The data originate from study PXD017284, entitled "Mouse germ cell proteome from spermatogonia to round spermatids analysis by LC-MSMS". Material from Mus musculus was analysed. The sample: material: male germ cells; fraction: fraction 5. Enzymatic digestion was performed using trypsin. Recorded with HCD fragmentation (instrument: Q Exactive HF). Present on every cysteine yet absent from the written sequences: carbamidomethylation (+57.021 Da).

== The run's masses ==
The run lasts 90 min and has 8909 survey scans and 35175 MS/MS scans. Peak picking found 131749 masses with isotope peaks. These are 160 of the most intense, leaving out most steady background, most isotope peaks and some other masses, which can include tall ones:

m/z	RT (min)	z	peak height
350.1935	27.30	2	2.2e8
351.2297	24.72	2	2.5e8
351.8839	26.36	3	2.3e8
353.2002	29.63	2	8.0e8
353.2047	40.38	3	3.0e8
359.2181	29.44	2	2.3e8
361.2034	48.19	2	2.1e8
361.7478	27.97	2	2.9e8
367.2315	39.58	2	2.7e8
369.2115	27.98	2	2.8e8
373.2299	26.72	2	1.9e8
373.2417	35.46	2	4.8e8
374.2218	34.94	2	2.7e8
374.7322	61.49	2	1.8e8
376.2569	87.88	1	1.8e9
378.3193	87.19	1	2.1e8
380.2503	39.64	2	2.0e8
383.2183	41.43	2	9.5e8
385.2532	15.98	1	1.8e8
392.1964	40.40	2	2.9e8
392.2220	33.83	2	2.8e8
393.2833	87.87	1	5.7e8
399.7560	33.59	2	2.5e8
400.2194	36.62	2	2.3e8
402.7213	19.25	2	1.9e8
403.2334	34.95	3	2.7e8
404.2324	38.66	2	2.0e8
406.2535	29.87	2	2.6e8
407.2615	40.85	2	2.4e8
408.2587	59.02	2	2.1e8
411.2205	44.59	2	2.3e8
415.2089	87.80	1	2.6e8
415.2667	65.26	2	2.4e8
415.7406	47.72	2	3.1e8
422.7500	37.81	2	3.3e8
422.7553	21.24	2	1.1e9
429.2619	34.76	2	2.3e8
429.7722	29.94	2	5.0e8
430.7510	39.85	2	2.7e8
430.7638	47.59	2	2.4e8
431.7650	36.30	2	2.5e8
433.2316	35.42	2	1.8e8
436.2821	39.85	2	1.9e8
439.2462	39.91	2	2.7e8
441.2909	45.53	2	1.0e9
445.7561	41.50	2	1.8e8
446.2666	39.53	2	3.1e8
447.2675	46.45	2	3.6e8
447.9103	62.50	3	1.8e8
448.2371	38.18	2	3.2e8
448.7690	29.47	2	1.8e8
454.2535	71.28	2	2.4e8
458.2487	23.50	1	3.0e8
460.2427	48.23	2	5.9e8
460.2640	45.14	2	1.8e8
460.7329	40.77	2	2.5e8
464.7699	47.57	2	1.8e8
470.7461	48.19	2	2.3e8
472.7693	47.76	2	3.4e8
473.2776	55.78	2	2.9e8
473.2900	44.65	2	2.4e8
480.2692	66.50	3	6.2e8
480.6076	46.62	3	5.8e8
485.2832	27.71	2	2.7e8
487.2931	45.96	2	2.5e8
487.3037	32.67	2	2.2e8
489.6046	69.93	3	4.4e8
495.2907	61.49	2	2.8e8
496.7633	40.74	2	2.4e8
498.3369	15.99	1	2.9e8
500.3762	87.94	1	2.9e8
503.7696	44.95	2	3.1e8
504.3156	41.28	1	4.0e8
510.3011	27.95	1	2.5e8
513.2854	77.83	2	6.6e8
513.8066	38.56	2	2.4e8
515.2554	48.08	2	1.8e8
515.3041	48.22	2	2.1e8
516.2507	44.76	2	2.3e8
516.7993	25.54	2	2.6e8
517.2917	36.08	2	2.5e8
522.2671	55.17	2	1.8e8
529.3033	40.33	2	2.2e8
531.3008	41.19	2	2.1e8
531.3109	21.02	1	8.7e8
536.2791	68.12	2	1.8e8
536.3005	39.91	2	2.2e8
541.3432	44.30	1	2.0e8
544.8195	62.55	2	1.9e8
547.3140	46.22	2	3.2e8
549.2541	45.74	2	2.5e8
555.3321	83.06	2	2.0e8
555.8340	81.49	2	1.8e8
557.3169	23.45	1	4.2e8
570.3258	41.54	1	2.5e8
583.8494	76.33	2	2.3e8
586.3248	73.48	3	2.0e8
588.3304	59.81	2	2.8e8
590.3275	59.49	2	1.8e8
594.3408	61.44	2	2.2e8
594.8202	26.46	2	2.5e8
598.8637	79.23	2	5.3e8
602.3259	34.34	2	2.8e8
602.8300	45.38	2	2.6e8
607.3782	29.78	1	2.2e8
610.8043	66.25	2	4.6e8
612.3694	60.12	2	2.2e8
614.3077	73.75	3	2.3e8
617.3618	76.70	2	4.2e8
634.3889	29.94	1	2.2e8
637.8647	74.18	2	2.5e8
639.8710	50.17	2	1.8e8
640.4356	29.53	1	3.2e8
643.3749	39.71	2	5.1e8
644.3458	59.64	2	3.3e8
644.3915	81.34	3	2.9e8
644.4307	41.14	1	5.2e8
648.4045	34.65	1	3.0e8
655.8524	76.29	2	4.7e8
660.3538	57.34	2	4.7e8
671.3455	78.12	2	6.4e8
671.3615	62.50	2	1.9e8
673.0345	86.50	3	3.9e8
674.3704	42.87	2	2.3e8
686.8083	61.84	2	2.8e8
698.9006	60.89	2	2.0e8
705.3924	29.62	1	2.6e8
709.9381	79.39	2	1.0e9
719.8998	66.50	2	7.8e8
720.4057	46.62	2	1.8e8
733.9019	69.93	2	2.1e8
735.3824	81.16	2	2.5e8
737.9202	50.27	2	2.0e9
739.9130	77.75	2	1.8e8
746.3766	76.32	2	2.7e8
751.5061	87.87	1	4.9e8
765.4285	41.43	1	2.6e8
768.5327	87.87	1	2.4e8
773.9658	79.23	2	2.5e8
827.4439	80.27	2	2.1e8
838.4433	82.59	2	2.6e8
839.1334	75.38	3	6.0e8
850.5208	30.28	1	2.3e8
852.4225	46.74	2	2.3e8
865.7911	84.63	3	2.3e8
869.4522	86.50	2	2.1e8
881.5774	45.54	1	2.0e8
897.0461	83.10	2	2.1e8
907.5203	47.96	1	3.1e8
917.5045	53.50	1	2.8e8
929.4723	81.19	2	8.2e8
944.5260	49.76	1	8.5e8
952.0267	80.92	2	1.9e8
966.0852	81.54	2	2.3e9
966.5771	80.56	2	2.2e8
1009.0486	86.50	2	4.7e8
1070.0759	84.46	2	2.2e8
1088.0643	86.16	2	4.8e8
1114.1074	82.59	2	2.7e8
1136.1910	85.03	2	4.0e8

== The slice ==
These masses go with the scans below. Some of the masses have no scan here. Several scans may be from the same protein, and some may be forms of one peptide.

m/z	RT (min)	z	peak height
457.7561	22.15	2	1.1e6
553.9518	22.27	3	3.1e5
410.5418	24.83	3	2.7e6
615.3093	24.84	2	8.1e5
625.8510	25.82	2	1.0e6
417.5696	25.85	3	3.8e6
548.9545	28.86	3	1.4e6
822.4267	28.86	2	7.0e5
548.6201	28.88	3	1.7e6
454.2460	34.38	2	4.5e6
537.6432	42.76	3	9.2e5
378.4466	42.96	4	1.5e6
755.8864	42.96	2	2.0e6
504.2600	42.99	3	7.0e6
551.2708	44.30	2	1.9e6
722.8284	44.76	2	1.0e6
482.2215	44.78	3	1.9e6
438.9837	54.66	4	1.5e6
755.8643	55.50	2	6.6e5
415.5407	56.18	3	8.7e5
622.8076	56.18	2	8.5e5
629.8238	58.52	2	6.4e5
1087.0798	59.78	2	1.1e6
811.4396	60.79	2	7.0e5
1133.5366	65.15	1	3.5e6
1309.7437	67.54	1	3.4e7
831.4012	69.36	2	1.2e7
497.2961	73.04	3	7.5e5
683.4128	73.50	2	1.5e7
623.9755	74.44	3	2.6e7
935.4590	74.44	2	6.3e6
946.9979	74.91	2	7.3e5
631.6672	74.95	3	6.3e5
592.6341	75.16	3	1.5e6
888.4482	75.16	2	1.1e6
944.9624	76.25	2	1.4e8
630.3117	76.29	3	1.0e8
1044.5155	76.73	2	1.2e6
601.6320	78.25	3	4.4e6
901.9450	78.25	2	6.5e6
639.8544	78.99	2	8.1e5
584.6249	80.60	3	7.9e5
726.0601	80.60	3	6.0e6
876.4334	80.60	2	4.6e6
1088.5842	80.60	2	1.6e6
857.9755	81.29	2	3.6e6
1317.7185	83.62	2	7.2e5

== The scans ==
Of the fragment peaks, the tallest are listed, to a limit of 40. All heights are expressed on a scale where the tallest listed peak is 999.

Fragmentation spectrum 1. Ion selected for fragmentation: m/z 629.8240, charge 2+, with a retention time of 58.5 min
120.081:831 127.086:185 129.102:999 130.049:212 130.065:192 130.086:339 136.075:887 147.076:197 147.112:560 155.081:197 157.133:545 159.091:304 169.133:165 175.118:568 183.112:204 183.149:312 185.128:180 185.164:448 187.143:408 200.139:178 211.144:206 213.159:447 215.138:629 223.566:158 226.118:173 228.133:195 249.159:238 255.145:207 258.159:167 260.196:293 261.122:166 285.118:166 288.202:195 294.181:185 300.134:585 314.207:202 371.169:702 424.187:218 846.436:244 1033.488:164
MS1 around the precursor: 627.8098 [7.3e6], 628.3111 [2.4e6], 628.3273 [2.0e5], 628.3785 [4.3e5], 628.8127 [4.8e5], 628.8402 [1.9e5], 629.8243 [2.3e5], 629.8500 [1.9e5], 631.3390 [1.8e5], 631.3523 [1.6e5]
Proposed peptide: ALNNPYYYLK
Chance of being right: 70%
Other contenders: another sequence or form (30%)
Protein: Origin recognition complex subunit 3 (Orc3, Q9JK30), if the peptide is right
Matched peaks: y1-H2O+ = 129.102, Y immonium = 136.075, y1+ = 147.112, a2+ = 157.133, y1-NH3+ = 130.086, y2+ = 260.196, y6+ = 846.436, internal PYY = 424.187, b2+ = 185.128

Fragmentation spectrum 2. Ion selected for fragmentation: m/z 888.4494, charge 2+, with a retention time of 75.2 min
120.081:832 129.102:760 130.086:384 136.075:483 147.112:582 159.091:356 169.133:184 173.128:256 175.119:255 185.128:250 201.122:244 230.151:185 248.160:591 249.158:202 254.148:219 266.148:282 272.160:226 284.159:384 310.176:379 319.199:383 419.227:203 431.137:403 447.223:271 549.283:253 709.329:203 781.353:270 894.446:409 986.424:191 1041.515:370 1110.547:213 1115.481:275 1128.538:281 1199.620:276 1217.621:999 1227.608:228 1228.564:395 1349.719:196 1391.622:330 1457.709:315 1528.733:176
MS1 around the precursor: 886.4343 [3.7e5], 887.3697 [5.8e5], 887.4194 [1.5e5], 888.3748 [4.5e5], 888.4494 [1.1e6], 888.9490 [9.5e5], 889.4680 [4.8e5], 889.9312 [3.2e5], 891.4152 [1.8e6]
Proposed peptide: RFESFNLFSVTEATK
Chance of being right: 99%
Other contenders: nothing close
Protein: Calmodulin-lysine N-methyltransferase (Camkmt, Q3U2J5)
Matched peaks: F immonium = 120.081, y1-H2O+ = 129.102, y2+ = 248.160, y1+ = 147.112, b7+ = 894.446, y1-NH3+ = 130.086, y3+ = 319.199, b8+ = 1041.515, b12+ = 1457.709, b9+ = 1128.538, a10+ = 1199.620, b6+ = 781.353, y5+ = 549.283, b10+ = 1227.608, b9-H2O+ = 1110.547, y2-H2O+ = 230.151, b13+ = 1528.733

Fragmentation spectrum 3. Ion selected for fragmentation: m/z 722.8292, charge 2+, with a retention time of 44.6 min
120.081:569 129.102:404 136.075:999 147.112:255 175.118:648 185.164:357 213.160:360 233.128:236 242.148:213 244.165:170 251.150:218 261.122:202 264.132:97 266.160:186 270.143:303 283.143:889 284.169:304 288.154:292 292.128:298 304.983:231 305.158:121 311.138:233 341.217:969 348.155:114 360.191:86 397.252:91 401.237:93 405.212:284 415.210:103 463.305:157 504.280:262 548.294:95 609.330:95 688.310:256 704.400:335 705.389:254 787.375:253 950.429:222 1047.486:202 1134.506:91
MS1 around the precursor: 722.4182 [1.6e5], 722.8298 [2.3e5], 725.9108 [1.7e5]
Proposed peptide: YFSPYVSADMHK
Chance of being right: 99%
Other contenders: nothing close
Protein: COP9 signalosome complex subunit 1 (Gps1, Q99LD4)
Matched peaks: Y immonium = 136.075, a2+ = 283.143, F immonium = 120.081, y1-H2O+ = 129.102, y2+ = 284.169, y6+ = 688.310, y1+ = 147.112, y7+ = 787.375, b2+ = 311.138, y8+ = 950.429, y9+ = 1047.486, y2-H2O+ = 266.160, internal SPY = 348.155, y3+ = 415.210, y10+ = 1134.506, internal PYV = 360.191

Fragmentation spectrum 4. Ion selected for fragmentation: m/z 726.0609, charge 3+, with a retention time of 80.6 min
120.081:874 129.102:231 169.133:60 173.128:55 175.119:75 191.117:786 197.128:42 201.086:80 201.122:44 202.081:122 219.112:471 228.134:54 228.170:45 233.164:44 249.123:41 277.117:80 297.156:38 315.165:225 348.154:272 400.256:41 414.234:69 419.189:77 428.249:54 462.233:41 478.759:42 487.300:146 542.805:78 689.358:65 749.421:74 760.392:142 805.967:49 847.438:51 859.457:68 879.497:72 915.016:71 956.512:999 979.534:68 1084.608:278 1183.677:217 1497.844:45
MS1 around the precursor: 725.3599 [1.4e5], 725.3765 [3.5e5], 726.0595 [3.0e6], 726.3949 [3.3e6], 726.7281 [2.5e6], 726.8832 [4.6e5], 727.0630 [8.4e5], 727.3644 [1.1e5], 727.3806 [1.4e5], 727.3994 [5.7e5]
Proposed peptide: AFEAFLSNIVKPVASDIQAR
Chance of being right: 99%
Other contenders: nothing close
Protein: Fibronectin type-III domain-containing protein 3A (Fndc3a, Q8BX90)
Matched peaks: y9+ = 956.512, F immonium = 120.081, a2+ = 191.117, b2+ = 219.112, y10+ = 1084.608, b3+ = 348.154, internal LSN = 315.165, y11+ = 1183.677, y4+ = 487.300, y7+ = 760.392, internal SN = 202.081, internal EA = 201.086, internal FE = 277.117, y10++ = 542.805, b4+ = 419.189, y1+ = 175.119, y14++ = 749.421, y16++ = 879.497, y17++ = 915.016, internal SNIV = 414.234, y8+ = 859.457, y18++ = 979.534, y6+ = 689.358, internal PV-CO = 169.133, internal LS-CO = 173.128, internal NI = 228.134, internal LSNI = 428.249, y15++ = 805.967, y14+ = 1497.844, internal VK = 228.170, internal LS = 201.122, internal PV = 197.128, y9++ = 478.759, internal FE-CO = 249.123, internal FLSN = 462.233, internal LSN-H2O = 297.156

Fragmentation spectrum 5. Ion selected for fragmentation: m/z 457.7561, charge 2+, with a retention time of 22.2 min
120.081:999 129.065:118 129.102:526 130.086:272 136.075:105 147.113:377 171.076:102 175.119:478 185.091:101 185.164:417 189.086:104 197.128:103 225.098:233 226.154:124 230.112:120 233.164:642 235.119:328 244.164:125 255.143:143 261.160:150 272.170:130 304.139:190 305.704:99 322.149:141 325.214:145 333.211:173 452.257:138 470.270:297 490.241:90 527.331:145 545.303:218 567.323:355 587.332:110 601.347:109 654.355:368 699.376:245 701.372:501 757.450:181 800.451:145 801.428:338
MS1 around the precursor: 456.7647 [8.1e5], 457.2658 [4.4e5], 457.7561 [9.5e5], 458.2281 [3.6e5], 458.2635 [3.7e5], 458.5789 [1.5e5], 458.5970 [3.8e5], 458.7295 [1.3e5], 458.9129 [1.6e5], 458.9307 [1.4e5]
Proposed peptide: IFSPHSVK
Chance of being right: 99%
Other contenders: nothing close
Protein: Protein PTHB1 (Bbs9, Q811G0)
Matched peaks: F immonium = 120.081, a2+ = 233.164, y1-H2O+ = 129.102, y1+ = 147.113, y6+ = 654.355, y5+ = 567.323, y7+ = 801.428, internal PH = 235.119, y4+ = 470.270, y1-NH3+ = 130.086, internal HS = 225.098, internal SPH-H2O = 304.139, y3+ = 333.211, b2+ = 261.160, internal SPH = 322.149, y4-H2O+ = 452.257, internal SP = 185.091

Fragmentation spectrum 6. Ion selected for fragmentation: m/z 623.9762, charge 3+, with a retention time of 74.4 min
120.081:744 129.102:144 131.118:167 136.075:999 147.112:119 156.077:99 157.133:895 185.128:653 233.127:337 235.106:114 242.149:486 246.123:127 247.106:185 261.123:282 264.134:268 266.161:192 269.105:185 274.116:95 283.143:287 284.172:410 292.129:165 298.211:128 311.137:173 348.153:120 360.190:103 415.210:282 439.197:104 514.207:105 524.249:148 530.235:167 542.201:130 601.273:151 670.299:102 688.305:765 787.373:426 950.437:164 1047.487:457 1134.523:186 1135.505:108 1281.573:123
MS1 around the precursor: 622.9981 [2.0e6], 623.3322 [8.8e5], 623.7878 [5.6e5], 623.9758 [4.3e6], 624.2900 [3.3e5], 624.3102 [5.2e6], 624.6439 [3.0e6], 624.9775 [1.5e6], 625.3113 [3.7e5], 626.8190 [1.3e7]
Against scan 3, this peptide measures about 425.26 Da heavier. Shared peaks include that scan's y1+, y2+, y3+, y6+, y7+, y8+, y9+ and y10+.
Proposed peptide: ALIQYFSPYVSADMHK
Chance of being right: 99%
Other contenders: nothing close
Protein: COP9 signalosome complex subunit 1 (Gps1, Q99LD4)
Matched peaks: Y immonium = 136.075, a2+ = 157.133, y6+ = 688.305, F immonium = 120.081, b2+ = 185.128, internal IQ = 242.149, y9+ = 1047.487, y7+ = 787.373, y2+ = 284.172, internal PY-CO = 233.127, internal YF-CO = 283.143, internal PY = 261.123, y3+ = 415.210, internal QY-CO = 264.134, y2-H2O+ = 266.161, y10+ = 1134.523, internal MH = 269.105, internal YF = 311.137, y4+ = 530.235, internal QY = 292.129, y8+ = 950.437, y5+ = 601.273, y9++ = 524.249, y1-H2O+ = 129.102, b3+ = 298.211, internal SPY = 348.153, y1+ = 147.112, internal FS = 235.106, internal QYF = 439.197, internal PYV = 360.190, y6-H2O+ = 670.299

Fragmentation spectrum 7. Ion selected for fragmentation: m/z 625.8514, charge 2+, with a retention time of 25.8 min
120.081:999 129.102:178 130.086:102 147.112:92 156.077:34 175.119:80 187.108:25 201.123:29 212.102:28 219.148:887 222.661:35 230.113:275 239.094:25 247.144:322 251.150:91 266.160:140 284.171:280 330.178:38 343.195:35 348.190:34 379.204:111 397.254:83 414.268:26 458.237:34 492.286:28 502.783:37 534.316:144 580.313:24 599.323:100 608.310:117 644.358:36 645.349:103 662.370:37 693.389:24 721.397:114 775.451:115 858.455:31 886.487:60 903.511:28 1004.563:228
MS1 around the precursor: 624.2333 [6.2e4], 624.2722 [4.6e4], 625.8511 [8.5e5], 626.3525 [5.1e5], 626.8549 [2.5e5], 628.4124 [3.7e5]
Proposed peptide: FVTQIQHIHK
Chance of being right: 99%
Other contenders: nothing close
Protein: Protein Jumonji (Jarid2, Q62315)
Matched peaks: F immonium = 120.081, a2+ = 219.148, b2+ = 247.144, y2+ = 284.171, internal TQ = 230.113, y8+ = 1004.563, y1-H2O+ = 129.102, y4+ = 534.316, y2-H2O+ = 266.160, y6+ = 775.451, internal IQH = 379.204, y5-NH3+ = 645.349, y1-NH3+ = 130.086, y1+ = 147.112, internal HI = 251.150, y3+ = 397.254, y7-NH3+ = 886.487, b3-H2O+ = 330.178, y5+ = 662.370, y8++ = 502.783, internal TQI = 343.195, b4-H2O+ = 458.237, b3+ = 348.190, internal VT = 201.123, internal TQ-H2O = 212.102, y7+ = 903.511

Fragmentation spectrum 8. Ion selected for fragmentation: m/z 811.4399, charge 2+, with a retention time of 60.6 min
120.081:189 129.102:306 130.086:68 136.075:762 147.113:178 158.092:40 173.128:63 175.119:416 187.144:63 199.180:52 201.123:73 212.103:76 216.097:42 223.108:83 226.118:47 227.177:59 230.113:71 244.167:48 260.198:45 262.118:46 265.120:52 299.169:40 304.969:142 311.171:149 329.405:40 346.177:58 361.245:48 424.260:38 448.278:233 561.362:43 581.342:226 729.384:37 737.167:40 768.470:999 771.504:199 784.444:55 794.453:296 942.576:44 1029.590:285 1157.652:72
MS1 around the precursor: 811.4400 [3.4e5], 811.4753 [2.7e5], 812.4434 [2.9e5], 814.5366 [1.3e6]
Proposed peptide: LSYTQSGNPLISTIK
Chance of being right: 99%
Other contenders: nothing close
Protein: Protein DOP1B (Dop1b, Q3UHQ6)
Matched peaks: Y immonium = 136.075, y1-H2O+ = 129.102, y10+ = 1029.590, y4+ = 448.278, y7+ = 771.504, y1+ = 147.113, b2+ = 201.123, y11+ = 1157.652, y1-NH3+ = 130.086, a2+ = 173.128, b3-H2O+ = 346.177, y3+ = 361.245, y2+ = 260.198, y5+ = 561.362

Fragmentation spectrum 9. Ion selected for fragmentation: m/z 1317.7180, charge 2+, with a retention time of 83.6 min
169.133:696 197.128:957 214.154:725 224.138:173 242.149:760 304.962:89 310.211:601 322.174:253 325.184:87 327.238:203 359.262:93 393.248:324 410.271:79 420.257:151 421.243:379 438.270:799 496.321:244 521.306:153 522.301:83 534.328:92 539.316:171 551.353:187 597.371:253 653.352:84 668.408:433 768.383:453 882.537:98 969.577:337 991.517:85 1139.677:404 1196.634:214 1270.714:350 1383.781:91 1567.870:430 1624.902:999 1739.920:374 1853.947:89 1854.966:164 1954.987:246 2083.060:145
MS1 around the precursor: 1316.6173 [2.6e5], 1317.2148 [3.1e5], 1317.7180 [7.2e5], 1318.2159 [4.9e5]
Proposed peptide: QIPVLQTNN[+0.9840]GPSLMGLSTIATHLVK picked at isotope +1
Chance of being right: 90%
Other contenders: nothing close
Protein: Eukaryotic translation elongation factor 1 epsilon-1 (Eef1e1, Q9D1M4)
Matched peaks: y16+ = 1624.902, internal PV = 197.128, b4+ = 438.270, b2+ = 242.149, a2+ = 214.154, internal PV-CO = 169.133, internal IPV = 310.211, y6+ = 668.408, y15+ = 1567.870, y11+ = 1139.677, b4-NH3+ = 421.243, y17+ = 1739.920, y12+ = 1270.714, y9+ = 969.577, y5+ = 597.371, b3-NH3+ = 322.174, y4+ = 496.321, y23++ = 1196.634, b5+ = 551.353, b2-H2O+ = 224.138, internal PVLQT = 539.316, b4-H2O+ = 420.257, y20+ = 2083.060, y8+ = 882.537, y3+ = 359.262, b5-NH3+ = 534.328, y13+ = 1383.781, y18+ = 1853.947, b9-H2O+ = 991.517, a4+ = 410.271

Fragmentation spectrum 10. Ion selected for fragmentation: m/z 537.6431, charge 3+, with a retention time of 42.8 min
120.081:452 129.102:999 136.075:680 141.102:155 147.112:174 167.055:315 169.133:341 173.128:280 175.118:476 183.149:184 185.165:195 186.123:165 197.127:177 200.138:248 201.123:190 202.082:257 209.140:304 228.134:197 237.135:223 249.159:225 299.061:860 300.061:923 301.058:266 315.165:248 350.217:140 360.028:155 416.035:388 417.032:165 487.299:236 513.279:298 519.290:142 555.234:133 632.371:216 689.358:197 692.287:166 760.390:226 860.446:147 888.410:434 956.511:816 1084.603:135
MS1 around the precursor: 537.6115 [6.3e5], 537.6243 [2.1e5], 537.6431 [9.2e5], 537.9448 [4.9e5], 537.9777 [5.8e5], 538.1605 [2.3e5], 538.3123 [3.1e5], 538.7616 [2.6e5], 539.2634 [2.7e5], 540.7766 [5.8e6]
Relative to scan 4, this peptide measures about 565.25 Da lighter. Recurring here: that scan's y1+, y4+, y6+, y7+, y9+ and y10+.
Proposed peptide: LSNIVKPVASDIQAR
Chance of being right: 99%
Other contenders: nothing close
Protein: Fibronectin type-III domain-containing protein 3A (Fndc3a, Q8BX90)
Matched peaks: y9+ = 956.511, y1+ = 175.118, a2+ = 173.128, b3+ = 315.165, y4+ = 487.299, y7+ = 760.390, y6+ = 689.358, b2+ = 201.123, y10+ = 1084.603

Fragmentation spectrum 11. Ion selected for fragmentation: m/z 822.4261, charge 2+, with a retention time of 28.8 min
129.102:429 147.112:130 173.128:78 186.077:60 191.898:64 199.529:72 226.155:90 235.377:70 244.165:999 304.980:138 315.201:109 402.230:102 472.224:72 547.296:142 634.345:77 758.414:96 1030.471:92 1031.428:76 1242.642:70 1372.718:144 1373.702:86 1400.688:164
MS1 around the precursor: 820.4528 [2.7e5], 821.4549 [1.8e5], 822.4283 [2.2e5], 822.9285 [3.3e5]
Proposed peptide: RPAMGSASQGSLVSAPK
Chance of being right: 90%
Other contenders: nothing close
Protein: Calmodulin-lysine N-methyltransferase (Camkmt, Q3U2J5)
Matched peaks: y2+ = 244.165, y1-H2O+ = 129.102, b15+ = 1400.688, y1+ = 147.112, y3+ = 315.201, y4+ = 402.230, b11+ = 1030.471, y2-H2O+ = 226.155, b10++ = 472.224

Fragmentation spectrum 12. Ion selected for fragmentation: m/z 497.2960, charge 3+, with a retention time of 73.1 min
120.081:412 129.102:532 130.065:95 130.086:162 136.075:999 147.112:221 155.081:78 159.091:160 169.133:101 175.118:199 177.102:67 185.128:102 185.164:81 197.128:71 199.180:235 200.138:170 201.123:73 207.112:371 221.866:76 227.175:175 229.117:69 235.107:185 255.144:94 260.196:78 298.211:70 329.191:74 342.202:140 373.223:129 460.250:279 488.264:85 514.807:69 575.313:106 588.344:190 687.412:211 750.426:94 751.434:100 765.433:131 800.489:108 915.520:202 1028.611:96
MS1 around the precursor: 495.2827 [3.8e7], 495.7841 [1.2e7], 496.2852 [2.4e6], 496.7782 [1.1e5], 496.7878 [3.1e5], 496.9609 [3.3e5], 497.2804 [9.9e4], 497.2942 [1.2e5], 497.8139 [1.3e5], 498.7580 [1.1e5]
Proposed peptide: YALLLDIVKPTSR picked at isotope +1
Chance of being right: 99%
Other contenders: nothing close
Protein: tRNA (cytosine(38)-C(5))-methyltransferase (Trdmt1, O55055)
Matched peaks: Y immonium = 136.075, a2+ = 207.112, y4+ = 460.250, internal LL-CO = 199.180, y6+ = 687.412, y8+ = 915.520, y1+ = 175.118, y5+ = 588.344, b2+ = 235.107, internal LL = 227.175, internal LLD = 342.202, y7+ = 800.489, internal AL = 185.128, y9+ = 1028.611, internal LD-CO = 201.123, internal ALL = 298.211, internal LD = 229.117, y9++ = 514.807

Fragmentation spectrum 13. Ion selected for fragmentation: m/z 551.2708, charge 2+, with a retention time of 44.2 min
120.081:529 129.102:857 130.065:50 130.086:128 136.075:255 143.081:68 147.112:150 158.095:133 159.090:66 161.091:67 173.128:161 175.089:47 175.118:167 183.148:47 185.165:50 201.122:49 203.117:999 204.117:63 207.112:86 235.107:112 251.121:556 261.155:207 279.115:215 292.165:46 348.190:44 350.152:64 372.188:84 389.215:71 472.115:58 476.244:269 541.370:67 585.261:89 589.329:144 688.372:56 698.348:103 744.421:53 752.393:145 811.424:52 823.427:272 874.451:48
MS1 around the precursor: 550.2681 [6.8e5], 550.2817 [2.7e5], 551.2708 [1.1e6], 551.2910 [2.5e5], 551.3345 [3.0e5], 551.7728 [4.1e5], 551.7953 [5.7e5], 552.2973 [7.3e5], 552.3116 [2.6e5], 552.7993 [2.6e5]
Proposed peptide: FMAYLSQGGK
Chance of being right: 99%
Other contenders: nothing close
Protein: Biotin--protein ligase (Hlcs, Q920N2)
Matched peaks: y1-H2O+ = 129.102, a2+ = 251.121, F immonium = 120.081, y8+ = 823.427, y5+ = 476.244, Y immonium = 136.075, b2+ = 279.115, y3+ = 261.155, internal LS-CO = 173.128, y1+ = 147.112, y7+ = 752.393, y6+ = 589.329, y1-NH3+ = 130.086, internal AY = 235.107, internal AY-CO = 207.112, y4-NH3+ = 372.188, y4+ = 389.215, b3+ = 350.152, internal LS = 201.122, internal AYL = 348.190

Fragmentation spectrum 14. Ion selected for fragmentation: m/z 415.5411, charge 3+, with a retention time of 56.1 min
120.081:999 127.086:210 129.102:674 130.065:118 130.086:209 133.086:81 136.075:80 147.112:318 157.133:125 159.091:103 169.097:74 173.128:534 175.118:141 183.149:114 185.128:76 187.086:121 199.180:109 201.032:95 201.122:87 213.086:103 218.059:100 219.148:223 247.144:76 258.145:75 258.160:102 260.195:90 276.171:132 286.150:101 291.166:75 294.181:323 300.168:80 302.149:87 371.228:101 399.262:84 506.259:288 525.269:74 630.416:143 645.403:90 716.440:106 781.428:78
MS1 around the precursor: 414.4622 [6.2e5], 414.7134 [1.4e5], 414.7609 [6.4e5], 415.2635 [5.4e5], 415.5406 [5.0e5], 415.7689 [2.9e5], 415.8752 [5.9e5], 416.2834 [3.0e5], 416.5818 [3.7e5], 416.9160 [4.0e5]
Proposed peptide: GCFVFKPDFK
Chance of being right: 99%
Other contenders: nothing close
Protein: Origin recognition complex subunit 3 (Orc3, Q9JK30)
Matched peaks: F immonium = 120.081, y1-H2O+ = 129.102, y2+ = 294.181, y1+ = 147.112, y4+ = 506.259, y1-NH3+ = 130.086, y2-H2O+ = 276.171, b2+ = 218.059, y6+ = 781.428

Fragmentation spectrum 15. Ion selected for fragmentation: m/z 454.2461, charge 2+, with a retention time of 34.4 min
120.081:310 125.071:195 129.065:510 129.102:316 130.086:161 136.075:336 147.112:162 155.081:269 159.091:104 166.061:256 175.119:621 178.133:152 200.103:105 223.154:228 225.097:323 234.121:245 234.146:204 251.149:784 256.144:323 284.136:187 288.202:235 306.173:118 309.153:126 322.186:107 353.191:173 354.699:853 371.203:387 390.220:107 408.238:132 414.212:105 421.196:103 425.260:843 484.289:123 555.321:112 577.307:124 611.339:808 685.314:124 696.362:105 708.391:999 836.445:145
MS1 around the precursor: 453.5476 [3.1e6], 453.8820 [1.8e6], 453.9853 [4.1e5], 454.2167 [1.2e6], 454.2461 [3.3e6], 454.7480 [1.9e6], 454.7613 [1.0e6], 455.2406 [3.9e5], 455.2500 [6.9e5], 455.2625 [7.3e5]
Proposed peptide: AGAPWHLR
Chance of being right: 99%
Other contenders: nothing close
Protein: Mediator of RNA polymerase II transcription subunit 18 (Med18, Q9CZ82)
Matched peaks: y5+ = 708.391, y5++ = 354.699, y3+ = 425.260, y4+ = 611.339, internal HL = 251.149, y1+ = 175.119, b2+ = 129.065, internal PW-CO = 256.144, y2+ = 288.202, internal HL-CO = 223.154, internal PW = 284.136, y7+ = 836.445, y3-NH3+ = 408.238, y4++ = 306.173, y6++ = 390.220, b3+ = 200.103, W immonium = 159.091, internal PWH = 421.196

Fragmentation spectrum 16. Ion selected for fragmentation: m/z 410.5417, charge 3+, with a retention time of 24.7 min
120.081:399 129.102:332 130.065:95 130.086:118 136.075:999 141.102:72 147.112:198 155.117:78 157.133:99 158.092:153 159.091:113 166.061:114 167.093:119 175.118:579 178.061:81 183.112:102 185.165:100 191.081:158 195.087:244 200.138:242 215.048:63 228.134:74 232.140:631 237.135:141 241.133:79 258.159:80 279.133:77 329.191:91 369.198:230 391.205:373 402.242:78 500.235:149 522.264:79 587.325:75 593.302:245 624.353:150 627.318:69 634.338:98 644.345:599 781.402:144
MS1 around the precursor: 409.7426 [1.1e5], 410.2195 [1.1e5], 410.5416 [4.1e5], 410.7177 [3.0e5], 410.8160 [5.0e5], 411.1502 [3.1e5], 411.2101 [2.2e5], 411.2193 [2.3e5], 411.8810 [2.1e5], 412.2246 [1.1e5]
Proposed peptide: YWVHGGQQVR
Chance of being right: 99%
Other contenders: nothing close
Protein: Biotin--protein ligase (Hlcs, Q920N2)
Matched peaks: Y immonium = 136.075, y6+ = 644.345, y1+ = 175.118, y7++ = 391.205, internal HG = 195.087, internal QV-CO = 200.138, y1-NH3+ = 158.092, y7+ = 781.402, internal VH = 237.135, internal HG-CO = 167.093, W immonium = 159.091, y3+ = 402.242, y5+ = 587.325, internal QV = 228.134, y6-NH3+ = 627.318

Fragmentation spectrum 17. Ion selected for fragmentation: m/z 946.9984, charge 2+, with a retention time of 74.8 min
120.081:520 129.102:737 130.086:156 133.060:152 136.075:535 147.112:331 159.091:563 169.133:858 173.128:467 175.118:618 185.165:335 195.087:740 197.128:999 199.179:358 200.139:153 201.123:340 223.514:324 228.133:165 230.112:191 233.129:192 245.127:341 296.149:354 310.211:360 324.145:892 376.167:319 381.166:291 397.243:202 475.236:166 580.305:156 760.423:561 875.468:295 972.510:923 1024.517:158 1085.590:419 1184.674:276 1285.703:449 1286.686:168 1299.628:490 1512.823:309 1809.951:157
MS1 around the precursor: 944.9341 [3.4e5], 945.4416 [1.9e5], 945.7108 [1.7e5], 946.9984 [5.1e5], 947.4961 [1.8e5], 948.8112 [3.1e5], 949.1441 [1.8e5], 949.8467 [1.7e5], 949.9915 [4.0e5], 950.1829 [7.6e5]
Proposed peptide: HGWNLTVLPN[+0.9840]NTGSILR
Chance of being right: 95%
Other contenders: nothing close
Protein: Protein Jumonji (Jarid2, Q62315)
Matched peaks: y9+ = 972.510, b2+ = 195.087, y1+ = 175.118, W immonium = 159.091, y7+ = 760.423, y12+ = 1285.703, y10+ = 1085.590, internal VLP = 310.211, y14+ = 1512.823, y8+ = 875.468, b3+ = 381.166, y11+ = 1184.674

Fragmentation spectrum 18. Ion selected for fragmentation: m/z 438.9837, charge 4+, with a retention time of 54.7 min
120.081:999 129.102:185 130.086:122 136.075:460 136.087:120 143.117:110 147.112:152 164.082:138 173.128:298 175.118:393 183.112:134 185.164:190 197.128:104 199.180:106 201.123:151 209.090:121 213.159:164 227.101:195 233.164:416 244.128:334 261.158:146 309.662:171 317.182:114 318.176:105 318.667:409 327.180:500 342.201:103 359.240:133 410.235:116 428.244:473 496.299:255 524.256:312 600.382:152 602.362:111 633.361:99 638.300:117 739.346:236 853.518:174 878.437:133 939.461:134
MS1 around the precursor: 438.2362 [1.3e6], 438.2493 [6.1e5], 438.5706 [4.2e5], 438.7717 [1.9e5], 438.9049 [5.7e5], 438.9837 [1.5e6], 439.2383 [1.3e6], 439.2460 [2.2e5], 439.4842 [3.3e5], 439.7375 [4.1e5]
Proposed peptide: VLELYSGIGGMHHALR
Chance of being right: 90%
Other contenders: nothing close
Protein: tRNA (cytosine(38)-C(5))-methyltransferase (Trdmt1, O55055)
Matched peaks: Y immonium = 136.075, y1+ = 175.118, y4+ = 496.299, a2+ = 185.164, b2+ = 213.159, y8+ = 878.437, y3+ = 359.240, y5++ = 317.182, b3+ = 342.201, y5+ = 633.361
Likely co-fragmented peptide: FLISLTNPHDR [z=3] - b2+ = 261.158, y4+ = 524.256, y5+ = 638.300, y6+ = 739.346, y8+ = 939.461

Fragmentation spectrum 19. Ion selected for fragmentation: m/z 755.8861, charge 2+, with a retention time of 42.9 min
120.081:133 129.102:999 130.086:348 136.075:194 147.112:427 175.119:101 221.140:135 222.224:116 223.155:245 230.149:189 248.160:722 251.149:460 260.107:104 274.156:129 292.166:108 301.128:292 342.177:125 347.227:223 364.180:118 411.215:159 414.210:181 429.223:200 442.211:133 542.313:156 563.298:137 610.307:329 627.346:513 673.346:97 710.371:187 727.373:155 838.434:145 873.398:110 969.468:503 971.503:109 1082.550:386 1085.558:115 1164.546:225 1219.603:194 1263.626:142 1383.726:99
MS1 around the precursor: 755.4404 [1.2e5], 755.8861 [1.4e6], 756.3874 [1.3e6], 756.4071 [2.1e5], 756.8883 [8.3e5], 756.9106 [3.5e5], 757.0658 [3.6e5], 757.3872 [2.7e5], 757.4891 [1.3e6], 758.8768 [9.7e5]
Proposed peptide: KYHLMQFSEVTK
Chance of being right: 99%
Other contenders: nothing close
Protein: PCI domain-containing protein 2 (Pcid2, Q8BFV2)
Matched peaks: y1-H2O+ = 129.102, y2+ = 248.160, y8+ = 969.468, internal HL = 251.149, y1+ = 147.112, y9+ = 1082.550, y1-NH3+ = 130.086, y10++ = 610.307, internal YH = 301.128, internal HL-CO = 223.155, b9+ = 1164.546, y3+ = 347.227, b3+ = 429.223, Y immonium = 136.075, y10+ = 1219.603, y2-H2O+ = 230.149, y6+ = 710.371, internal YHL = 414.210, b3-H2O+ = 411.215, y7+ = 838.434, b10+ = 1263.626, y5+ = 563.298, F immonium = 120.081, b2-H2O+ = 274.156, b2+ = 292.166, internal MQ = 260.107, b5+ = 673.346

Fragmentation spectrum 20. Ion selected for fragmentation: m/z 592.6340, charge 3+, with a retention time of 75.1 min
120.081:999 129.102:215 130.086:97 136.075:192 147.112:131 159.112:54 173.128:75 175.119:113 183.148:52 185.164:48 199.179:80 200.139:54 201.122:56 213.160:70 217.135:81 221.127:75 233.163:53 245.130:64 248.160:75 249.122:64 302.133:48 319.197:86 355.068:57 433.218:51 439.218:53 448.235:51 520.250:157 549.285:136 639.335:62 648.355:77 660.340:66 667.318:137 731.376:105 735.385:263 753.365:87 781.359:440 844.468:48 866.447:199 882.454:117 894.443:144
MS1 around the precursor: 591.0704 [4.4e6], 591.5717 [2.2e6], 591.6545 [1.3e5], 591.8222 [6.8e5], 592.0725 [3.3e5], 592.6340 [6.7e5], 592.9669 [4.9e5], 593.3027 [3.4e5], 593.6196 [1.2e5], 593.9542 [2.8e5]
Same neutral mass as scan 2, at another charge and at about the same time. Shared peaks include scan 2's b6+, b7+, y1+, y2+, y3+ and y5+.
Proposed peptide: RFESFNLFSVTEATK
Chance of being right: 99%
Other contenders: nothing close
Protein: Calmodulin-lysine N-methyltransferase (Camkmt, Q3U2J5)
Matched peaks: F immonium = 120.081, b6+ = 781.359, y7+ = 735.385, y1-H2O+ = 129.102, a7+ = 866.447, b4+ = 520.250, b7+ = 894.443, b5+ = 667.318, y5+ = 549.285, y1+ = 147.112, y8+ = 882.454, y1-NH3+ = 130.086, a6+ = 753.365, y3+ = 319.197, y6+ = 648.355, internal VT-CO = 173.128, y2+ = 248.160, internal VT = 201.122, y4+ = 448.235, b3+ = 433.218, internal TEA = 302.133

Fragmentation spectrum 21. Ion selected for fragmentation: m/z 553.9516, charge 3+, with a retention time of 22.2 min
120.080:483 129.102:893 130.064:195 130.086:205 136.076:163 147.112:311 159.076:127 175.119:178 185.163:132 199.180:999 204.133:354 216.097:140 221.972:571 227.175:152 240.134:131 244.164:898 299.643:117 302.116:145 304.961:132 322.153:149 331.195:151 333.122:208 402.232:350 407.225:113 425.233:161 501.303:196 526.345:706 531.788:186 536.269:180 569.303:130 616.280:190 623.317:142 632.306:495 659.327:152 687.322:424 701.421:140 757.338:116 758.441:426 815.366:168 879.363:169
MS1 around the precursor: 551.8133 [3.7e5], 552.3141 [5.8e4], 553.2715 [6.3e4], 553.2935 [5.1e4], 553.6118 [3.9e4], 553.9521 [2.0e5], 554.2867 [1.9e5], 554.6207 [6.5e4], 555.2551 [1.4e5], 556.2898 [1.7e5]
Against scan 11, this peptide measures about 16.00 Da heavier. The peaks in common include that scan's y1+, y2+ and y4+.
Proposed peptide: RPAM[+15.9949]GSASQGSLVSAPK
Chance of being right: 99%
Other contenders: nothing close
Protein: Calmodulin-lysine N-methyltransferase (Camkmt, Q3U2J5)
Matched peaks: y2+ = 244.164, y1-H2O+ = 129.102, y8+ = 758.441, b7+ = 687.322, y4+ = 402.232, y1+ = 147.112, y1-NH3+ = 130.086, y5+ = 501.303, b6+ = 616.280, y14-H2O++ = 659.327, internal GSA = 216.097, y7+ = 701.421, b6-H2O++ = 299.643, b8-NH3+ = 757.338

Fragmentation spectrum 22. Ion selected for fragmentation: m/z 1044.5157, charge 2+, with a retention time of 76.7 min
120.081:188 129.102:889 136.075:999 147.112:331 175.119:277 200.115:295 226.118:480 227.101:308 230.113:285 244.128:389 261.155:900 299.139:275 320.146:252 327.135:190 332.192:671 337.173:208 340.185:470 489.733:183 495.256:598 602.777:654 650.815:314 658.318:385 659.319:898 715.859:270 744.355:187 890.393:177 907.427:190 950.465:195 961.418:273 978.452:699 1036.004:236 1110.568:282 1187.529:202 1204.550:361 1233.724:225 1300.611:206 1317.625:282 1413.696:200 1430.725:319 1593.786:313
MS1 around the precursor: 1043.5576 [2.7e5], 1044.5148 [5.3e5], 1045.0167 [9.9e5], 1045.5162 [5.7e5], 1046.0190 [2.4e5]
Proposed peptide: [+43.0058]-RHPYFYAPELLYYANK
Chance of being right: 45%
Other contenders: another sequence or form (55%)
Protein: Albumin (ALB, P02769, Bos taurus), a common contaminant, if the peptide is right
Matched peaks: Y immonium = 136.075, y2+ = 261.155, b10++ = 659.319, y1-H2O+ = 129.102, b7+ = 978.452, y3+ = 332.192, b9++ = 602.777, y4+ = 495.256, internal PEL = 340.185, y2-NH3+ = 244.128, y5+ = 658.318, b9+ = 1204.550, y1+ = 147.112, b11+ = 1430.725, b10-NH3++ = 650.815, b12+ = 1593.786, internal PE = 227.101, b1+ = 200.115, y9+ = 1110.568, b10+ = 1317.625, internal YY-CO = 299.139, b7-NH3+ = 961.418, b11++ = 715.859, b2-NH3+ = 320.146, prec-NH3++ = 1036.004, b2+ = 337.173, b10-NH3+ = 1300.611, b9-NH3+ = 1187.529, b11-NH3+ = 1413.696, a7+ = 950.465, internal YY = 327.135, b6+ = 907.427, F immonium = 120.081, b5+ = 744.355, b6-NH3+ = 890.393

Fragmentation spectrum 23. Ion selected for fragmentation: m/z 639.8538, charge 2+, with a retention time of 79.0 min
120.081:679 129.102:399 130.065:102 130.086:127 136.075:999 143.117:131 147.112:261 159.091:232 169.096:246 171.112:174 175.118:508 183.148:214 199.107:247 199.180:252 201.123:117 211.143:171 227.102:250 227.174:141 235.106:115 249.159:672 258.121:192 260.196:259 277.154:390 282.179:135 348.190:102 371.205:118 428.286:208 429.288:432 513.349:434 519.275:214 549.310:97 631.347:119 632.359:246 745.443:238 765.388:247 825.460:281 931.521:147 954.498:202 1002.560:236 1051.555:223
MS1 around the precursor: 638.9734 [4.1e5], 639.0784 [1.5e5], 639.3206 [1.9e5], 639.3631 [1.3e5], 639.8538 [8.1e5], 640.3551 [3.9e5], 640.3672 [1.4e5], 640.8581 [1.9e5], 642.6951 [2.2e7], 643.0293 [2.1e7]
Proposed peptide: LYAWLLGSDIK
Chance of being right: 99%
Other contenders: nothing close
Protein: Protein DOP1B (Dop1b, Q3UHQ6)
Matched peaks: Y immonium = 136.075, a2+ = 249.159, y1-H2O+ = 129.102, b2+ = 277.154, y1+ = 147.112, y2+ = 260.196, internal LL-CO = 199.180, y6+ = 632.359, y7+ = 745.443, y9+ = 1002.560, W immonium = 159.091, y5+ = 519.275, internal AW = 258.121, internal LG = 171.112, y8+ = 931.521, internal LL = 227.174, internal LG-CO = 143.117, y1-NH3+ = 130.086, prec-NH3++ = 631.347, internal AWL = 371.205, internal YA = 235.106, b3+ = 348.190

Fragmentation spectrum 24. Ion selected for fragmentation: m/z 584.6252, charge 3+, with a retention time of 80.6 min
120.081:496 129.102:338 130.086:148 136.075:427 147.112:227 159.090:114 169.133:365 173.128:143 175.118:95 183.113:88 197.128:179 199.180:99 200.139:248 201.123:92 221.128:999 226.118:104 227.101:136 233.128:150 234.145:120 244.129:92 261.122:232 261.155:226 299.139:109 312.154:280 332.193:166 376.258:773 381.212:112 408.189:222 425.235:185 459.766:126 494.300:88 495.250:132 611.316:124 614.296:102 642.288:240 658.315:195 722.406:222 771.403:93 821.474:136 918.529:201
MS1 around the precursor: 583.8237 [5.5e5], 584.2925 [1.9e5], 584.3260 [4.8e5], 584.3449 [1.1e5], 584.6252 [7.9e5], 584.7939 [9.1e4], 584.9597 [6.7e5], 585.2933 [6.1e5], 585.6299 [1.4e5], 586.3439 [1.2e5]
Proposed peptide: PYFYAPELLYYANK
Chance of being right: 99%
Other contenders: nothing close
Protein: Albumin (ALB, P02769, Bos taurus), a common contaminant
Matched peaks: F immonium = 120.081, Y immonium = 136.075, y1-H2O+ = 129.102, b5+ = 642.288, b2+ = 261.122, y1+ = 147.112, y2+ = 261.155, b3+ = 408.189, y5+ = 658.315, y3+ = 332.193, a2+ = 233.128, y1-NH3+ = 130.086, y4+ = 495.250, a5+ = 614.296, y6+ = 771.403, y2-NH3+ = 244.129

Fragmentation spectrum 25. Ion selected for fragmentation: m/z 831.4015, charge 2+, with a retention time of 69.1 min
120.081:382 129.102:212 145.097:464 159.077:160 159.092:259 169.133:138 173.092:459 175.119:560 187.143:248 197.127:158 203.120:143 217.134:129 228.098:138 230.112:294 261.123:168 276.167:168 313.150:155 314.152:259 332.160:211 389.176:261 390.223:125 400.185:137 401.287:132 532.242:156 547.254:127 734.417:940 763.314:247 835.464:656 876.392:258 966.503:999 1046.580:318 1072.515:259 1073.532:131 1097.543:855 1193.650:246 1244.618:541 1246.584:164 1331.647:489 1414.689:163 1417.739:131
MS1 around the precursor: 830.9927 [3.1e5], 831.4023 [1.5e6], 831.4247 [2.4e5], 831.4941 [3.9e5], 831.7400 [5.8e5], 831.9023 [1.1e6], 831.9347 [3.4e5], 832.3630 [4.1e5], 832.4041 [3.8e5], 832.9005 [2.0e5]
Proposed peptide: TAGTSFMMTPYVVTR
Chance of being right: 99%
Other contenders: nothing close
Protein: Mitogen-activated protein kinase 8 (Mapk8, Q91Y86) (or a close relative)
Matched peaks: y8+ = 966.503, y6+ = 734.417, y9+ = 1097.543, y7+ = 835.464, y1+ = 175.119, y10+ = 1244.618, y11+ = 1331.647, a2+ = 145.097, b2+ = 173.092, F immonium = 120.081, b3+ = 230.112, internal PY = 261.123, y2+ = 276.167, y12-H2O+ = 1414.689, internal GT = 159.077, b4-H2O+ = 313.150, b5-H2O+ = 400.185, b6-H2O+ = 547.254

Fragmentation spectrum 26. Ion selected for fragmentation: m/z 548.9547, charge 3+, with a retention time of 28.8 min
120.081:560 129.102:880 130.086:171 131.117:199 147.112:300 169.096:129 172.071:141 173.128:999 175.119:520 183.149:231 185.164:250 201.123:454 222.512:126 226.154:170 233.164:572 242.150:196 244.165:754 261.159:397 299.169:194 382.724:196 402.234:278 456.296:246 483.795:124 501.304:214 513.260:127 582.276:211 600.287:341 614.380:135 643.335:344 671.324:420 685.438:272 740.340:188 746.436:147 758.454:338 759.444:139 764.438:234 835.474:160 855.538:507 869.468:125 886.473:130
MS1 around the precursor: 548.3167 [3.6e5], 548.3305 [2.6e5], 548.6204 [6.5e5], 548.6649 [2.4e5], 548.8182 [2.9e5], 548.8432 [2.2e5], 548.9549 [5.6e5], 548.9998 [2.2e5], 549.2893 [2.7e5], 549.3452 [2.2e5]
Proposed peptide: RPAMGSASQGSLVSAPK picked at isotope +1
Chance of being right: 99%
Other contenders: nothing close
Protein: Calmodulin-lysine N-methyltransferase (Camkmt, Q3U2J5)
Matched peaks: y1-H2O+ = 129.102, y2+ = 244.165, b7+ = 671.324, a7+ = 643.335, b6+ = 600.287, y8+ = 758.454, y1+ = 147.112, y4+ = 402.234, y5+ = 501.304, b6-H2O+ = 582.276, y5-H2O++ = 242.150, b8-H2O+ = 740.340, y1-NH3+ = 130.086, y2-H2O+ = 226.154, y6+ = 614.380, b5+ = 513.260, y9-NH3+ = 869.468

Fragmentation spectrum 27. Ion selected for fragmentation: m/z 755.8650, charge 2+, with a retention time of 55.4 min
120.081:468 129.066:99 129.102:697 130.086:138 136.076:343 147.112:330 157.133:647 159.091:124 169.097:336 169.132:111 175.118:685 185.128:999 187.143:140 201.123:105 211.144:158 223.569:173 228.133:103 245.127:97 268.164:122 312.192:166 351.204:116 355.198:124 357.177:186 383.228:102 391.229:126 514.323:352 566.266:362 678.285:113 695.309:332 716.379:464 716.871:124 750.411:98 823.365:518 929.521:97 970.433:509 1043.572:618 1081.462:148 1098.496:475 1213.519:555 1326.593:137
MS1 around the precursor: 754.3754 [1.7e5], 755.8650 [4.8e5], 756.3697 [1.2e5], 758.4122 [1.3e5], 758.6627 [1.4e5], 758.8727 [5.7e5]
Proposed peptide: no confident match

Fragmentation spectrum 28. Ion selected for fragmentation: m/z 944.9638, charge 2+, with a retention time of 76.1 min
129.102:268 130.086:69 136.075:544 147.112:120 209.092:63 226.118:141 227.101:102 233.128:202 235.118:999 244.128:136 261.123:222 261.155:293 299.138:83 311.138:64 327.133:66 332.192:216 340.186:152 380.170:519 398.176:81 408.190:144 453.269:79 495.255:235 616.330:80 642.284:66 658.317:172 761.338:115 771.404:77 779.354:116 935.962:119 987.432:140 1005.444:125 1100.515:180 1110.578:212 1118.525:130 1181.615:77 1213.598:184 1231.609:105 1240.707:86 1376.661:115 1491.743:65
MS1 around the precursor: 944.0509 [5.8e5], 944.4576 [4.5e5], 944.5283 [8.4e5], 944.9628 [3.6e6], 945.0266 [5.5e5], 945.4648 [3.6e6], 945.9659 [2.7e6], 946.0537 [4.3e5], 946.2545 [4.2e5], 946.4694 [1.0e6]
Relative to scan 24, the neutral mass is about 137.06 Da heavier. Shared peaks include scan 24's y1+, y2+, y3+, y4+, y5+ and y6+. Shifted by that mass: scan 24's b5+ to 779.354 (b6+ here).
Proposed peptide: HPYFYAPELLYYANK
Chance of being right: 99%
Other contenders: nothing close
Protein: Albumin (ALB, P02769, Bos taurus), a common contaminant
Matched peaks: b2+ = 235.118, Y immonium = 136.075, b3-H2O+ = 380.170, y2+ = 261.155, y1-H2O+ = 129.102, y4+ = 495.255, internal PY = 261.123, y3+ = 332.192, y9+ = 1110.578, internal PY-CO = 233.128, b10-H2O+ = 1213.598, b9-H2O+ = 1100.515, y5+ = 658.317, internal PEL = 340.186, internal PYF = 408.190, b8-H2O+ = 987.432, y2-NH3+ = 244.128, b9+ = 1118.525, b8+ = 1005.444, y1+ = 147.112, prec-H2O++ = 935.962, b6+ = 779.354, b6-H2O+ = 761.338, b11-H2O+ = 1376.661, b10+ = 1231.609, internal PE = 227.101, internal YY-CO = 299.138, internal PELLY = 616.330, internal PELL = 453.269, y10+ = 1181.615, y6+ = 771.404, y1-NH3+ = 130.086, internal YY = 327.133, y12+ = 1491.743, internal YF = 311.138, internal PE-H2O = 209.092

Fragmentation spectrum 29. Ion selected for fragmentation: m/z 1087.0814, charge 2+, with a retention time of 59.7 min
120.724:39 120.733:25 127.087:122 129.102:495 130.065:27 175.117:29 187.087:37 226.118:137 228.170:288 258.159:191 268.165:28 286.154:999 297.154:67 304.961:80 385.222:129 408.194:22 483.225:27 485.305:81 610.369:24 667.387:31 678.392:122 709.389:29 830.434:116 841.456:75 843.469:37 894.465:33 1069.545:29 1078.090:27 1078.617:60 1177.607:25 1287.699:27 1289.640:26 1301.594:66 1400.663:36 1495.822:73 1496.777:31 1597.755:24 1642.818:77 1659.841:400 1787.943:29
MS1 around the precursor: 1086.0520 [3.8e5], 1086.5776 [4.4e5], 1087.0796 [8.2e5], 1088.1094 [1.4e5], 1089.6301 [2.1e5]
Proposed peptide: VWVKPGAEQSFLYGNHVLK picked at isotope +1
Chance of being right: 90%
Other contenders: nothing close
Protein: 60S ribosome subunit biogenesis protein NIP7 homolog (Nip7, Q9CXK8)
Matched peaks: b2+ = 286.154, y1-H2O+ = 129.102, y15+ = 1659.841, internal VK = 228.170, a2+ = 258.159, internal PGA = 226.118, b3+ = 385.222, y15++ = 830.434, y15-NH3+ = 1642.818, y16++ = 894.465, b6+ = 667.387, y16+ = 1787.943, b5+ = 610.369

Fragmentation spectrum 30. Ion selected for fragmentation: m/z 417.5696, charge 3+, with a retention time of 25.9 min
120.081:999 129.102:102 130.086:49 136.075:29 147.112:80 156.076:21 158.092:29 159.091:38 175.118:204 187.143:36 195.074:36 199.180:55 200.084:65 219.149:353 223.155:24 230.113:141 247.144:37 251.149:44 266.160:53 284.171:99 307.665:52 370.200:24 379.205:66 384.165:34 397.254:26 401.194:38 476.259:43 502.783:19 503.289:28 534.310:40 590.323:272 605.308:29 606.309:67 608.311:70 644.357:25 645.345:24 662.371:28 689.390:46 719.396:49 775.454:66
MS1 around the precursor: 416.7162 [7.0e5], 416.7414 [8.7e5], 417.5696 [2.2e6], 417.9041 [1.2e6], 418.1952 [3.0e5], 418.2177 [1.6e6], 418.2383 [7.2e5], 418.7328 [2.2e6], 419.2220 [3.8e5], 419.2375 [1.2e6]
The same neutral mass as scan 7, in a different charge state and at about the same time. Recurring here: that scan's b2+, y1+, y2+, y3+, y4+, y5+, y6+ and y8++.
Proposed peptide: FVTQIQHIHK
Chance of being right: 99%
Other contenders: nothing close
Protein: Protein Jumonji (Jarid2, Q62315)
Matched peaks: F immonium = 120.081, a2+ = 219.149, internal TQ = 230.113, y1-H2O+ = 129.102, y2+ = 284.171, y1+ = 147.112, internal IQH = 379.205, y6+ = 775.454, y2-H2O+ = 266.160, y1-NH3+ = 130.086, internal HI = 251.149, y4+ = 534.310, b2+ = 247.144, y5+ = 662.371, y3+ = 397.254, internal HI-CO = 223.155, y5-NH3+ = 645.345, y8++ = 502.783

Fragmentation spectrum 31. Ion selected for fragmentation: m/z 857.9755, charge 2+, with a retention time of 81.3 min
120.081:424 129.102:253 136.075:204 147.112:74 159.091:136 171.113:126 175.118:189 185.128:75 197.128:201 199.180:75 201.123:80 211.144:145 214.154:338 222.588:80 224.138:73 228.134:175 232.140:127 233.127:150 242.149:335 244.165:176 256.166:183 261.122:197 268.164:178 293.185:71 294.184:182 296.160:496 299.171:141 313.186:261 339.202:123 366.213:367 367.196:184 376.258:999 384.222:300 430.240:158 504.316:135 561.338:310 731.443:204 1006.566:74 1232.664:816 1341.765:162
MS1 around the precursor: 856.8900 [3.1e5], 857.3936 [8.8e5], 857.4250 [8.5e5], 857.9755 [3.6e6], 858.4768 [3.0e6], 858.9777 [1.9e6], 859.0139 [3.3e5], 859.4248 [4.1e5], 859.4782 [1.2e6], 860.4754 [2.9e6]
Proposed peptide: QLAAVPEFQGLGPLFK
Chance of being right: 99%
Other contenders: nothing close
Protein: Coatomer subunit gamma-1 (Copg1, Q9QZE5)
Matched peaks: y11+ = 1232.664, b3-NH3+ = 296.160, F immonium = 120.081, b4-H2O+ = 366.213, a2+ = 214.154, b2+ = 242.149, y5+ = 561.338, b4+ = 384.222, b3+ = 313.186, y1-H2O+ = 129.102, y7+ = 731.443, internal VP = 197.128, b4-NH3+ = 367.196, internal LAA = 256.166, y2+ = 294.184, internal AVP = 268.164, internal GLG = 228.134, internal PL = 211.144, internal QGL = 299.171, y4+ = 504.316, internal AV = 171.113, internal AAVP = 339.202, internal LA = 185.128, y1+ = 147.112, y9+ = 1006.566, b2-H2O+ = 224.138

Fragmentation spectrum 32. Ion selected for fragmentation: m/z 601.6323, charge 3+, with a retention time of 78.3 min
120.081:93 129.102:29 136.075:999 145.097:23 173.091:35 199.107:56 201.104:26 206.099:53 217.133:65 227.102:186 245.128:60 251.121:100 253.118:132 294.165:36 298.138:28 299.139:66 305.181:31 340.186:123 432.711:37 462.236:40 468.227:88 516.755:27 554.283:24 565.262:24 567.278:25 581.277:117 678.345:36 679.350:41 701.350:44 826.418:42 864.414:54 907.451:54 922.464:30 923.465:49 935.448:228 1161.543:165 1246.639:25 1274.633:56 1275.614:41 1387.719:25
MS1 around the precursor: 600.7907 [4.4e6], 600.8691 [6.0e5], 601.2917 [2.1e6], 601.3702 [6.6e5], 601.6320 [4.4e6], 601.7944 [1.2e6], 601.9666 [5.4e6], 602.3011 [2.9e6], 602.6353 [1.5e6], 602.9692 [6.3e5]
Proposed peptide: RHPYFYAPELLYYA
Chance of being right: 99%
Other contenders: nothing close
Protein: Albumin (ALB, P02769, Bos taurus), a common contaminant
Matched peaks: Y immonium = 136.075, b7+ = 935.448, internal PE = 227.102, b9+ = 1161.543, y2+ = 253.118, internal PEL = 340.186, b9++ = 581.277, F immonium = 120.081, b7++ = 468.227, internal PE-CO = 199.107, b10+ = 1274.633, b6+ = 864.414, a7+ = 907.451, b5+ = 701.350, b6++ = 432.711, b2+ = 294.165, internal APE = 298.138, b8++ = 516.755, b11+ = 1387.719, a10+ = 1246.639, b4+ = 554.283

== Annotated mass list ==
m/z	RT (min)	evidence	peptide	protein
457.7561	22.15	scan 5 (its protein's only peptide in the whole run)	IFSPHSVK	Bbs9 (rests on one peptide)
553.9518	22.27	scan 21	RPAM[+15.9949]GSASQGSLVSAPK	Camkmt
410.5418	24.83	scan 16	YWVHGGQQVR	Hlcs
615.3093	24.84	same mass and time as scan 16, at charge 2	YWVHGGQQVR	Hlcs
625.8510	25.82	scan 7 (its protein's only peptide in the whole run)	FVTQIQHIHK	Jarid2 (rests on one peptide)
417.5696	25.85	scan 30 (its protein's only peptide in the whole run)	FVTQIQHIHK	Jarid2 (rests on one peptide)
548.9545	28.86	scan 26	RPAMGSASQGSLVSAPK picked at isotope +1	Camkmt
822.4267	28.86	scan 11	RPAMGSASQGSLVSAPK	Camkmt
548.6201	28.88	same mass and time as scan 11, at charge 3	RPAMGSASQGSLVSAPK	Camkmt
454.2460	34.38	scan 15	AGAPWHLR	Med18
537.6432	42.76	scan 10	LSNIVKPVASDIQAR	Fndc3a
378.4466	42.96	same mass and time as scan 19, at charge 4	KYHLMQFSEVTK	Pcid2
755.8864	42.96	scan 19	KYHLMQFSEVTK	Pcid2
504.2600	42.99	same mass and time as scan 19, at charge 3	KYHLMQFSEVTK	Pcid2
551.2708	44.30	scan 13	FMAYLSQGGK	Hlcs
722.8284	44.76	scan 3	YFSPYVSADMHK	Gps1
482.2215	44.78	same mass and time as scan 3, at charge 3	YFSPYVSADMHK	Gps1
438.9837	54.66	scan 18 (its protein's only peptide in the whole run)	VLELYSGIGGMHHALR	Trdmt1 (rests on one peptide)
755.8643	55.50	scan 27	not assigned	-
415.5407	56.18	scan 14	GCFVFKPDFK	Orc3
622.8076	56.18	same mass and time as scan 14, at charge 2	GCFVFKPDFK	Orc3
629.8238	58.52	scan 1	ALNNPYYYLK (uncertain)	Orc3, if the peptide is right
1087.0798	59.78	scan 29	VWVKPGAEQSFLYGNHVLK picked at isotope +1	Nip7
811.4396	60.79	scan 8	LSYTQSGNPLISTIK	Dop1b
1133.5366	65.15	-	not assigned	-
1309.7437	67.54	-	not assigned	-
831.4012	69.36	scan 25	TAGTSFMMTPYVVTR	Mapk8 (or a close relative)
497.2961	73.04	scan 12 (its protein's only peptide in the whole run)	YALLLDIVKPTSR picked at isotope +1	Trdmt1 (rests on one peptide)
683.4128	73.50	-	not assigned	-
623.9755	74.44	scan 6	ALIQYFSPYVSADMHK	Gps1
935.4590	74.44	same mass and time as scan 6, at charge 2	ALIQYFSPYVSADMHK	Gps1
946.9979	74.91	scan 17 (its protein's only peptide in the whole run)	HGWNLTVLPN[+0.9840]NTGSILR	Jarid2 (rests on one peptide)
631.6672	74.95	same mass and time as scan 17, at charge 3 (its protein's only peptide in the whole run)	HGWNLTVLPN[+0.9840]NTGSILR	Jarid2 (rests on one peptide)
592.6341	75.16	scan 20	RFESFNLFSVTEATK	Camkmt
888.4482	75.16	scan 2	RFESFNLFSVTEATK	Camkmt
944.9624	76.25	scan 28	HPYFYAPELLYYANK	ALB of Bos taurus, a contaminant
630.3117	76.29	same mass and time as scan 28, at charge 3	HPYFYAPELLYYANK	ALB of Bos taurus, a contaminant
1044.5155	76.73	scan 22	[+43.0058]-RHPYFYAPELLYYANK (only a guess)	ALB of Bos taurus, a contaminant, if the peptide is right
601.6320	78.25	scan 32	RHPYFYAPELLYYA	ALB of Bos taurus, a contaminant
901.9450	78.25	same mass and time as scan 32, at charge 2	RHPYFYAPELLYYA	ALB of Bos taurus, a contaminant
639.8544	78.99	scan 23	LYAWLLGSDIK	Dop1b
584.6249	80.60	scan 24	PYFYAPELLYYANK	ALB of Bos taurus, a contaminant
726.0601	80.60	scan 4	AFEAFLSNIVKPVASDIQAR	Fndc3a
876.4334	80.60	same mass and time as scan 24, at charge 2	PYFYAPELLYYANK	ALB of Bos taurus, a contaminant
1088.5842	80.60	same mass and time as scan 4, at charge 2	AFEAFLSNIVKPVASDIQAR	Fndc3a
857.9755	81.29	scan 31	QLAAVPEFQGLGPLFK	Copg1
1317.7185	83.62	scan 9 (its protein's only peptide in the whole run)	QIPVLQTNN[+0.9840]GPSLMGLSTIATHLVK picked at isotope +1	Eef1e1 (rests on one peptide)

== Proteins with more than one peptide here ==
- Scans 2, 11, 20, 21 and 26: 2 peptides of Calmodulin-lysine N-methyltransferase (Camkmt, Q3U2J5). These scans cover residues 20-36 and 64-78 of its 323 residues.
- Scans 3 and 6: 2 peptides of COP9 signalosome complex subunit 1 (Gps1, Q99LD4). These scans cover residues 353-368 of its 471 residues.
- Scans 4 and 10: 2 peptides of Fibronectin type-III domain-containing protein 3A (Fndc3a, Q8BX90). These scans cover residues 261-280 of its 1198 residues.
- Scans 7, 17 and 30: 2 peptides of Protein Jumonji (Jarid2, Q62315). These scans cover residues 605-614 and 886-902 of its 1234 residues.
- Scans 8 and 23: 2 peptides of Protein DOP1B (Dop1b, Q3UHQ6). These scans cover residues 296-306 and 406-420 of its 2295 residues.
- Scans 12 and 18: 2 peptides of tRNA (cytosine(38)-C(5))-methyltransferase (Trdmt1, O55055). These scans cover residues 6-21 and 276-288 of its 415 residues.
- Scans 13 and 16: 2 peptides of Biotin--protein ligase (Hlcs, Q920N2). These scans cover residues 232-241 and 662-671 of its 722 residues.
- Scans 24, 28 and 32: 3 peptides of Albumin (ALB, P02769, Bos taurus), a common contaminant. These scans cover residues 168-183 of its 607 residues. Scan 22 may belong here too.